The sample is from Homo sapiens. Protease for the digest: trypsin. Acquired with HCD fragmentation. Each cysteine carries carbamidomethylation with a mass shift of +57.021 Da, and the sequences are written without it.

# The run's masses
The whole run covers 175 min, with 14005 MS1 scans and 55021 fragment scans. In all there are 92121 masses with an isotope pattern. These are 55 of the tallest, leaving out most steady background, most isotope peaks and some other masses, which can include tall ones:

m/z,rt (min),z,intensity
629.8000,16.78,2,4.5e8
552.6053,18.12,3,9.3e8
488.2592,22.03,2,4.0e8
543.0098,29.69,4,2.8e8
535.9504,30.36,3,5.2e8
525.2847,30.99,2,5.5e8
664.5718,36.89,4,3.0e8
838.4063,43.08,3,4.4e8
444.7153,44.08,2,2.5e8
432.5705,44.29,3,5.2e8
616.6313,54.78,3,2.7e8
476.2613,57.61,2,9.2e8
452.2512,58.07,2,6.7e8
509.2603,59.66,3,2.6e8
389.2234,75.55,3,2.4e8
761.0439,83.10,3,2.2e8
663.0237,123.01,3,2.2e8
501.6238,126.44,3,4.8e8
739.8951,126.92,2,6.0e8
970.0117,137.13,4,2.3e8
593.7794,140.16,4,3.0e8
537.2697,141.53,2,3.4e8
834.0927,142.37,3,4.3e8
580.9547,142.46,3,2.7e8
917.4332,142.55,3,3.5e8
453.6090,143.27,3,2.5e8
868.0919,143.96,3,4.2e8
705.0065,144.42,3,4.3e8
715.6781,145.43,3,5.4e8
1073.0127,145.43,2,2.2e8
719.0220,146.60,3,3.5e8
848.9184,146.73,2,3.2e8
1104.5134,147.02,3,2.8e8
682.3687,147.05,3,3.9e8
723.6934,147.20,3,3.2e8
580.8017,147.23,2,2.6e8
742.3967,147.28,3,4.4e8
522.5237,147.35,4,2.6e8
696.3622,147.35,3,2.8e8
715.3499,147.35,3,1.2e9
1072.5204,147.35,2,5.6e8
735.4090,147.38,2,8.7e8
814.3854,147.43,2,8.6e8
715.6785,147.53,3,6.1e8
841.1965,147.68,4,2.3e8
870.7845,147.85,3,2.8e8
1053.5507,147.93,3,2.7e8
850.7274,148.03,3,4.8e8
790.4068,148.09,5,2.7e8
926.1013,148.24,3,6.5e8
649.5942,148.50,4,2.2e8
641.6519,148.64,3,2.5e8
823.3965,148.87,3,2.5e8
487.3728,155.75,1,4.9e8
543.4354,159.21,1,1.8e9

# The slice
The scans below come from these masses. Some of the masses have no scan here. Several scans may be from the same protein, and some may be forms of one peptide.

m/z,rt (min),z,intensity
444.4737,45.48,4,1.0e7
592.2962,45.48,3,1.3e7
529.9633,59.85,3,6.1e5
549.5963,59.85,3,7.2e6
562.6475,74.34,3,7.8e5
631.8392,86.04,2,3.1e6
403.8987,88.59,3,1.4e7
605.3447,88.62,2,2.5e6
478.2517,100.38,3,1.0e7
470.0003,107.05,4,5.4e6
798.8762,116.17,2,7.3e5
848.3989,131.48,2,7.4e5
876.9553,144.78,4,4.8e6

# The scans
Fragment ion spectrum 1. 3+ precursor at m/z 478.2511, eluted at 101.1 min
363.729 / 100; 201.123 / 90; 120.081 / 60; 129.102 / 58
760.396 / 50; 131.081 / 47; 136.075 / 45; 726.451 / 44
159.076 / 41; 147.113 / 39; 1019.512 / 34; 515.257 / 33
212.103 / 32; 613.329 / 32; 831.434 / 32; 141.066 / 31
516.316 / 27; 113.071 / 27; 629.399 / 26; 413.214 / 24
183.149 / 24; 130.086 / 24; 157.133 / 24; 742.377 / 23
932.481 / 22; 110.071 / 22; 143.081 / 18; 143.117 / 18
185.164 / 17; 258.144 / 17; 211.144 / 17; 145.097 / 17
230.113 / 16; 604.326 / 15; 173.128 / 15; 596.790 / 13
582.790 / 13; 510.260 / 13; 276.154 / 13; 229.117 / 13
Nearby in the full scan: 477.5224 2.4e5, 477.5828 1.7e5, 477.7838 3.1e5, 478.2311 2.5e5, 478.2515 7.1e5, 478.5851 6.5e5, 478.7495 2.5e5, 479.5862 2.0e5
Call: GTAALSTAFSLHEK
Conf.: confident
Next best: none
Identified fragments:
- y1, 147.113
- y2, 276.154
- y3, 413.214
- y5, 613.329
- y6, 760.396
- y7, 831.434
- y8, 932.481
- y9, 1019.512
- y9^2, 510.260
- b2, 159.076
- b3, 230.113
- y1-H2O, 129.102
- y1-NH3, 130.086
- y2-H2O, 258.144
- b2-H2O, 141.066
- b3-H2O, 212.103
- a2, 131.081
- AA internal, 143.081
- LS-CO internal, 173.128
- LS internal, 201.123
- immonium H, 110.071
- immonium F, 120.081

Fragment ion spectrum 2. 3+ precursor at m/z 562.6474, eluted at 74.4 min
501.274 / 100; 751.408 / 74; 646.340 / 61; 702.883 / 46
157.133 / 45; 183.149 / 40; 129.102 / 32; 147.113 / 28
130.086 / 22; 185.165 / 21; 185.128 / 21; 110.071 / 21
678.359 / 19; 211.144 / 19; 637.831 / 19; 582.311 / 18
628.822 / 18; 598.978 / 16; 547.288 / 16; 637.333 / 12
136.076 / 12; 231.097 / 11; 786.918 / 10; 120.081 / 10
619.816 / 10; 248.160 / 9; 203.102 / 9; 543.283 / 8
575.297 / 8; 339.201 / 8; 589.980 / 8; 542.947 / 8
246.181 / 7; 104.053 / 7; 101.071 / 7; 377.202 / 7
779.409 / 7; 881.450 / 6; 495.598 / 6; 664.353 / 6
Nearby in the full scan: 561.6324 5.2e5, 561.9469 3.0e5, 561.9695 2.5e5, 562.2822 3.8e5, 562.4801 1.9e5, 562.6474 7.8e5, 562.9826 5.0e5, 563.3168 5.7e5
Call: LAPLQSSSRLHSYVK
Conf.: confident
Next best: none
Identified fragments:
- y1, 147.113
- y2, 246.181
- y10^2, 582.311
- y11^2, 646.340
- y12^2, 702.883
- y13^2, 751.408
- y13^3, 501.274
- b2, 185.128
- y1-H2O, 129.102
- y1-NH3, 130.086
- y11-H2O^2, 637.333
- y11-NH3^2, 637.831
- a2, 157.133
- PL-CO internal, 183.149
- PL internal, 211.144
- PLQ internal, 339.201
- immonium Q, 101.071
- immonium H, 110.071
- immonium Y, 136.076

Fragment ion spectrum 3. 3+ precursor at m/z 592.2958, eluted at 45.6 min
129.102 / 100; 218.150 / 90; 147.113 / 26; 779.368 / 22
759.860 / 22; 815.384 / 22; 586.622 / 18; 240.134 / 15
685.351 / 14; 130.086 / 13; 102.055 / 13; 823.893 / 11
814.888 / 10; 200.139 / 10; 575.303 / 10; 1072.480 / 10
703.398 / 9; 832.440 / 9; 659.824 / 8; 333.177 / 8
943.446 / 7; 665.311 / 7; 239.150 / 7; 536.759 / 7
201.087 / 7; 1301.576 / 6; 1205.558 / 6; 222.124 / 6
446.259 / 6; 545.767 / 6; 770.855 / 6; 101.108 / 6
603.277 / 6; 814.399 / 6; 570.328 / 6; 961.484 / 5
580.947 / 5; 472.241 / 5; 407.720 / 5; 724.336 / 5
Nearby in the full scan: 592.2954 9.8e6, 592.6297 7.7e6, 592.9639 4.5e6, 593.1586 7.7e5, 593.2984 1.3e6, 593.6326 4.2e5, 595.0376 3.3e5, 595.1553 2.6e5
Call: KQAELDEEEKEIDAK
Conf.: confident
Next best: none
Identified fragments:
- y1, 147.113
- y2, 218.150
- y3, 333.177
- y4, 446.259
- y5, 575.303
- y6, 703.398
- y7, 832.440
- y8, 961.484
- y9^2, 545.767
- y10, 1205.558
- y10^2, 603.277
- y11^2, 659.824
- y12^2, 724.336
- y13^2, 759.860
- y14^2, 823.893
- b5, 570.328
- b6, 685.351
- b7, 814.399
- b8, 943.446
- b9, 1072.480
- b11^2, 665.311
- b13^2, 779.368
- b14^2, 814.888
- y1-H2O, 129.102
- y1-NH3, 130.086
- y2-H2O, 200.139
- y7-H2O^2, 407.720
- y8-H2O^2, 472.241
- y9-H2O^2, 536.759
- y14-NH3^2, 815.384
- b2-H2O, 239.150
- b2-NH3, 240.134
- b13-NH3^2, 770.855
- a1, 101.108
- prec-NH3^3, 586.622
- AE internal, 201.087
- immonium E, 102.055

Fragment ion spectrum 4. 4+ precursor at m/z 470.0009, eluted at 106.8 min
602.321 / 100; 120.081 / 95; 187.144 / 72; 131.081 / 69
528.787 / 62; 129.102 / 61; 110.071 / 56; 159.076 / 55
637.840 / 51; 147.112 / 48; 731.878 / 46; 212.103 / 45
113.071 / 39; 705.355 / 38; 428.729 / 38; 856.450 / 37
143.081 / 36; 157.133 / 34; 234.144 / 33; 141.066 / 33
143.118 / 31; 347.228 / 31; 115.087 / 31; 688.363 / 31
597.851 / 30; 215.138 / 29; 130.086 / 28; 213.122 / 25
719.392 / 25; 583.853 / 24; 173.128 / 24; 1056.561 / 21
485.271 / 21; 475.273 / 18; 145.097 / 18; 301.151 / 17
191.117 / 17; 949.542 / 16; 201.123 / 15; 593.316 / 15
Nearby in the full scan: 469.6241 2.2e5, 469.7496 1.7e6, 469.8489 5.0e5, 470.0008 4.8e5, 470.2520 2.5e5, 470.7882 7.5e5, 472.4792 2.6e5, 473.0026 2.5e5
Call: GTAALSTAFSLHEKDLSK at M+1
Conf.: confident
Next best: none
Identified fragments:
- y1, 147.112
- y2, 234.144
- y3, 347.228
- y6, 719.392
- y7, 856.450
- y7^2, 428.729
- y8^2, 485.271
- y9, 1056.561
- y9^2, 528.787
- y11^2, 637.840
- y12^2, 688.363
- y13^2, 731.878
- b2, 159.076
- b4, 301.151
- y1-H2O, 129.102
- y1-NH3, 130.086
- y10-H2O^2, 593.316
- b2-H2O, 141.066
- b3-H2O, 212.103
- a2, 131.081
- AA-CO internal, 115.087
- AA internal, 143.081
- LS-CO internal, 173.128
- LS internal, 201.123
- immonium H, 110.071
- immonium F, 120.081

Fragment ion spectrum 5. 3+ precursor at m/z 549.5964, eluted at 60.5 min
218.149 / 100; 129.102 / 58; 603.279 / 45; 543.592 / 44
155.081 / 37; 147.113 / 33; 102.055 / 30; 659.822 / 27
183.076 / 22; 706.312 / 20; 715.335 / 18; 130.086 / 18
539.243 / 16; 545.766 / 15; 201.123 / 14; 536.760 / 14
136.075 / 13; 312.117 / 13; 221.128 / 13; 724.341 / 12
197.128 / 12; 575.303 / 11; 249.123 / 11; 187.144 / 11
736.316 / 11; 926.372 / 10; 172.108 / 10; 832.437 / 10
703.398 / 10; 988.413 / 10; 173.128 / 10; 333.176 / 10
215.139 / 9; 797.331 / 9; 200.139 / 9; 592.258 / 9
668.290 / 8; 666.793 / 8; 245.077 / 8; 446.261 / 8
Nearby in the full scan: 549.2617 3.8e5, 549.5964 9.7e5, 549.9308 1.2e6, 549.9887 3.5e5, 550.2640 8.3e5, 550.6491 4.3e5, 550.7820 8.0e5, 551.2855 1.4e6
Against scan 3, the neutral mass is about 128.10 Da lighter. Recurring here: that scan's y4, y5, y6, y7, y9^2, y10^2, y11^2 and y12^2.
Call: QAELDEEEKEIDAK
Conf.: confident
Next best: none
Identified fragments:
- y1, 147.113
- y2, 218.149
- y3, 333.176
- y4, 446.261
- y5, 575.303
- y6, 703.398
- y7, 832.437
- y9^2, 545.766
- y10^2, 603.279
- y11^2, 659.822
- y12^2, 724.341
- y1-H2O, 129.102
- y1-NH3, 130.086
- y2-H2O, 200.139
- y2-NH3, 201.123
- y9-H2O^2, 536.760
- y12-H2O^2, 715.335
- b2-NH3, 183.076
- b3-NH3, 312.117
- b5-H2O, 539.243
- b6-H2O, 668.290
- b7-H2O, 797.331
- b8-H2O, 926.372
- b10-H2O^2, 592.258
- b12-H2O^2, 706.312
- a2, 172.108
- prec-H2O^3, 543.592
- DE internal, 245.077
- immonium E, 102.055

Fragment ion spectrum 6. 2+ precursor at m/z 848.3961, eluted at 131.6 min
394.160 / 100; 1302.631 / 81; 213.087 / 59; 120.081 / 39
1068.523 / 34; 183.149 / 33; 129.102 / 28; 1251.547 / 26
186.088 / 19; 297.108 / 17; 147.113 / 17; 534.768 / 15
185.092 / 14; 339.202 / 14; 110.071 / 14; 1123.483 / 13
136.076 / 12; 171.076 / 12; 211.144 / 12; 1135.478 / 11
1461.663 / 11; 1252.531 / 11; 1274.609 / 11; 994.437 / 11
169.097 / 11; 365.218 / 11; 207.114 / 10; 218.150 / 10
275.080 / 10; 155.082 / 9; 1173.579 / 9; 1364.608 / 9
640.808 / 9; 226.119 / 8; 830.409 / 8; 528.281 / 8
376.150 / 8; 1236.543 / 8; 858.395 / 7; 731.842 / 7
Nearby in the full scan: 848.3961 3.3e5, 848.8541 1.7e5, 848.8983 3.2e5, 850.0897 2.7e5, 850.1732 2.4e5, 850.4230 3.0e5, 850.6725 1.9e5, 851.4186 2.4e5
Call: FSPIQESRDLEPDY
Conf.: confident
Next best: none
Identified fragments:
- y2, 297.108
- y3, 394.160
- y8, 994.437
- y9, 1123.483
- y10, 1251.547
- y11, 1364.608
- y12, 1461.663
- b10, 1173.579
- b11, 1302.631
- y3-H2O, 376.150
- a2, 207.114
- PI-CO internal, 183.149
- SP internal, 185.092
- PI internal, 211.144
- PD internal, 213.087
- PIQ internal, 339.202
- immonium F, 120.081
- immonium Y, 136.076

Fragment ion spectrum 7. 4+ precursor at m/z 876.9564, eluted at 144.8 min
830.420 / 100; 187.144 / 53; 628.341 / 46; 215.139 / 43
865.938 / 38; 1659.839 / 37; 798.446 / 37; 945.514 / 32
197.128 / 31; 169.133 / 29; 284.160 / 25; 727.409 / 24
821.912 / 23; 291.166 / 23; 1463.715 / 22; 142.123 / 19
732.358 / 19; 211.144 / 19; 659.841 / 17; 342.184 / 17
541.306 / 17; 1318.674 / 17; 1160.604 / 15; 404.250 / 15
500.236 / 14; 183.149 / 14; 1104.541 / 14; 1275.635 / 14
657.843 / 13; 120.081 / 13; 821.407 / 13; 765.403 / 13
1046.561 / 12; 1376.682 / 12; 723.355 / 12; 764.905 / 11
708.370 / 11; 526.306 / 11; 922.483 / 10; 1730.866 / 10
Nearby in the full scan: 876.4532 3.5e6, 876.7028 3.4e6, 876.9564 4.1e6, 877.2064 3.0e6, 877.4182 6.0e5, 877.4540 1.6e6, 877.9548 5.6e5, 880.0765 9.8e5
Call: ITSNYEVIRNQPLMIAPVSTDNTFAVSHLGSK at M+2
Conf.: confident
Next best: none
Identified fragments:
- y3, 291.166
- y4, 404.250
- y5, 541.306
- y6, 628.341
- y7, 727.409
- y8, 798.446
- y9, 945.514
- y10, 1046.561
- y11, 1160.604
- y12, 1275.635
- y13, 1376.682
- y14, 1463.715
- y14^2, 732.358
- y17, 1730.866
- y17^2, 865.938
- b2, 215.139
- b11, 1318.674
- b11^2, 659.841
- b12^2, 708.370
- b13^2, 764.905
- b14, 1659.839
- b16^2, 922.483
- y14-H2O^2, 723.355
- y16-H2O^2, 821.407
- b2-H2O, 197.128
- b3-H2O, 284.160
- b14-NH3^2, 821.912
- a2, 187.144
- PL-CO internal, 183.149
- PL internal, 211.144
- PLM internal, 342.184
- PVSTD internal, 500.236
- PLMIA internal, 526.306
- immonium F, 120.081
- b13^2+i, 765.403

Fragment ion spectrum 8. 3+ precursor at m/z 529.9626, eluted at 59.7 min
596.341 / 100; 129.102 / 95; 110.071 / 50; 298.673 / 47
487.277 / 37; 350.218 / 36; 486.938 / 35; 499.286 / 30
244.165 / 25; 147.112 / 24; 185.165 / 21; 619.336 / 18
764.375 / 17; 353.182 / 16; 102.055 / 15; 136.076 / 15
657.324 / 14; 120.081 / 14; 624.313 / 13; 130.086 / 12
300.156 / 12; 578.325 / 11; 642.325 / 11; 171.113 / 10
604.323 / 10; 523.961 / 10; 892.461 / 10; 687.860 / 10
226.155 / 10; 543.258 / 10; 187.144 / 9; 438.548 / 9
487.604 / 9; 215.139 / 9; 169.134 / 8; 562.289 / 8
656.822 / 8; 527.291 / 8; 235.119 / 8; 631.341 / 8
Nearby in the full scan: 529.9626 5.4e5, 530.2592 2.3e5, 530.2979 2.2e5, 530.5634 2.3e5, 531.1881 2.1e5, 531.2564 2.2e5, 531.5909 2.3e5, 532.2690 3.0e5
Call: VLHPDMAKVPPASPK at M+1
Conf.: confident
Next best: none
Identified fragments:
- y1, 147.112
- y2, 244.165
- y5, 499.286
- y6, 596.341
- y6^2, 298.673
- y12^2, 619.336
- y13^2, 687.860
- b3, 350.218
- b7, 764.375
- b8, 892.461
- y1-H2O, 129.102
- y1-NH3, 130.086
- y2-H2O, 226.155
- y6-H2O, 578.325
- a2, 185.165
- HP internal, 235.119
- PPAS internal, 353.182
- PDMAK internal, 543.258
- PDMAKV internal, 642.325
- immonium H, 110.071

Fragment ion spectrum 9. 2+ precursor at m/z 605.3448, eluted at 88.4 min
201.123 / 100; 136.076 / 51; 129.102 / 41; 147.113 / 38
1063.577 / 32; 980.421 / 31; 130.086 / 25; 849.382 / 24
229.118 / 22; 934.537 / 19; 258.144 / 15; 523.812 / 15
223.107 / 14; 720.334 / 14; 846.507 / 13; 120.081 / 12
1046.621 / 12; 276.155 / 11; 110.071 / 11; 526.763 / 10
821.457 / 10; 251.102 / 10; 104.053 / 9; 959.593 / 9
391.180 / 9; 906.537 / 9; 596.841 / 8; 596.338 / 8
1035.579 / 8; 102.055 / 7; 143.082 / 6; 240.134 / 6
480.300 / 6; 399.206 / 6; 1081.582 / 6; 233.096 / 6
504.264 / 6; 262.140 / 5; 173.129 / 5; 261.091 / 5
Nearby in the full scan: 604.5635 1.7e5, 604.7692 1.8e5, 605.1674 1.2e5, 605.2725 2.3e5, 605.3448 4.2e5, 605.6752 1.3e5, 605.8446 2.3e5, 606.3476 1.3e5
Call: YSISRLTLEK
Conf.: confident
Next best: none
Identified fragments:
- y1, 147.113
- y2, 276.155
- y7, 846.507
- y8, 959.593
- y8^2, 480.300
- y9, 1046.621
- y9^2, 523.812
- b2, 251.102
- b7, 821.457
- b8, 934.537
- b9, 1063.577
- y1-H2O, 129.102
- y1-NH3, 130.086
- y2-H2O, 258.144
- b2-H2O, 233.096
- a2, 223.107
- a8, 906.537
- a9, 1035.579
- prec-H2O^2, 596.338
- prec-NH3^2, 596.841
- SI-CO internal, 173.129
- SI internal, 201.123
- immonium E, 102.055
- immonium Y, 136.076
Probable second peptide in the scan: DIMEDTIEDK (2+), giving b2 229.118, y2 262.140, y3 391.180, y4 504.264, y7 849.382, y8 980.421

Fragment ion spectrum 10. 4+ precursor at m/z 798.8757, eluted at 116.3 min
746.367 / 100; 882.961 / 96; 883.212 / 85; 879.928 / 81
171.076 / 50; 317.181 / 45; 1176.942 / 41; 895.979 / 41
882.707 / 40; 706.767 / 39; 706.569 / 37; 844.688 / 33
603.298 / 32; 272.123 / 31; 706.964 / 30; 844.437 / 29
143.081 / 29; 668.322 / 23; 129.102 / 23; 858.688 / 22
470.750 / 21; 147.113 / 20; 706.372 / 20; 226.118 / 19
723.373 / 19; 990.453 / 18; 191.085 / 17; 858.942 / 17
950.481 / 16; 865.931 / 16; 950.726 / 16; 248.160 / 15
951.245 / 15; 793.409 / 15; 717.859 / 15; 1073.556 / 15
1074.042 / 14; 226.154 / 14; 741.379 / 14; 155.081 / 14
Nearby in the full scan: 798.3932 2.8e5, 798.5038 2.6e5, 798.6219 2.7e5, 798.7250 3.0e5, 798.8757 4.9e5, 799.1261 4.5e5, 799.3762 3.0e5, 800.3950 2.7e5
Call: SMSDPKPLSPTADESSRAPFQYTEGYTTK at M+1
Conf.: possible
Next best: none
Identified fragments:
- y1, 147.113
- y2, 248.160
- y17^2, 990.453
- y1-H2O, 129.102
- a2, 191.085

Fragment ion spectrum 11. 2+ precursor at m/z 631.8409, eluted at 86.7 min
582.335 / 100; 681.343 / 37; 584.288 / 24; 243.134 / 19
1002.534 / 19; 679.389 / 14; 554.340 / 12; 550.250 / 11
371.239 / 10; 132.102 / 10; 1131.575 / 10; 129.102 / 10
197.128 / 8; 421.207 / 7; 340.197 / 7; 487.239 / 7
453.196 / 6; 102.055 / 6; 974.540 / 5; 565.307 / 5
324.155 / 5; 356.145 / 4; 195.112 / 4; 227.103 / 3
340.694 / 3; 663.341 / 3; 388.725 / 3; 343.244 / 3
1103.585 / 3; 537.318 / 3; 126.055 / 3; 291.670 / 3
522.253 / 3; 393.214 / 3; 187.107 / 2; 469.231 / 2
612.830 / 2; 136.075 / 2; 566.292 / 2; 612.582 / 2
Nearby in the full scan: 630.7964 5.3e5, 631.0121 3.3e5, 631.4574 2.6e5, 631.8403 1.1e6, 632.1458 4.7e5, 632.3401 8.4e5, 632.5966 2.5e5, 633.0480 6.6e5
Call: RTLPNPPPEEI
Conf.: confident
Next best: none
Identified fragments:
- y1, 132.102
- y4, 487.239
- y5, 584.288
- y6, 681.343
- b3, 371.239
- b5, 582.335
- b5^2, 291.670
- b6, 679.389
- b6^2, 340.197
- b7^2, 388.725
- b9, 1002.534
- b10, 1131.575
- b10^2, 566.292
- y2-H2O, 243.134
- y4-H2O, 469.231
- b5-NH3, 565.307
- a3, 343.244
- a5, 554.340
- a9, 974.540
- a10, 1103.585
- PP internal, 195.112
- PE internal, 227.103
- PPE internal, 324.155
- PEE internal, 356.145
- PPPE internal, 421.207
- PPEE internal, 453.196
- PPPEE internal, 550.250
- immonium E, 102.055

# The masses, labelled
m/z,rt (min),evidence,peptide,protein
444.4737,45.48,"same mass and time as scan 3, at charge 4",KQAELDEEEKEIDAK,PCLO (or a close relative)
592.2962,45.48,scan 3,KQAELDEEEKEIDAK,PCLO (or a close relative)
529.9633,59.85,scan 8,VLHPDMAKVPPASPK at M+1,PCLO
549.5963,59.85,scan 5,QAELDEEEKEIDAK,PCLO (or a close relative)
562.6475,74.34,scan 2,LAPLQSSSRLHSYVK,PCLO
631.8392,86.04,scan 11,RTLPNPPPEEI,PCLO
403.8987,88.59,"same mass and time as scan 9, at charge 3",YSISRLTLEK,PCLO
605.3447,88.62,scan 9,YSISRLTLEK,PCLO
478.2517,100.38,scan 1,GTAALSTAFSLHEK,PCLO
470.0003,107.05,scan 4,GTAALSTAFSLHEKDLSK at M+1,PCLO
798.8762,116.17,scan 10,SMSDPKPLSPTADESSRAPFQYTEGYTTK at M+1 (uncertain),"PCLO, if the peptide is right"
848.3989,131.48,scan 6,FSPIQESRDLEPDY,PCLO
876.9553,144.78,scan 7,ITSNYEVIRNQPLMIAPVSTDNTFAVSHLGSK at M+2,PCLO

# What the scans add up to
- Scans 1, 2, 3, 4, 5, 6, 7, 8, 9 and 11: 10 peptides of Protein piccolo (PCLO, Q9Y6V0). These scans cover residues 3656-3670, 3722-3732, 3783-3797, 3974-4005, 4058-4075, 4095-4109, 4164-4173 and 4203-4216 of its 5142 residues. 2 of the peptides could also come from a close relative. Scan 10 may belong here too.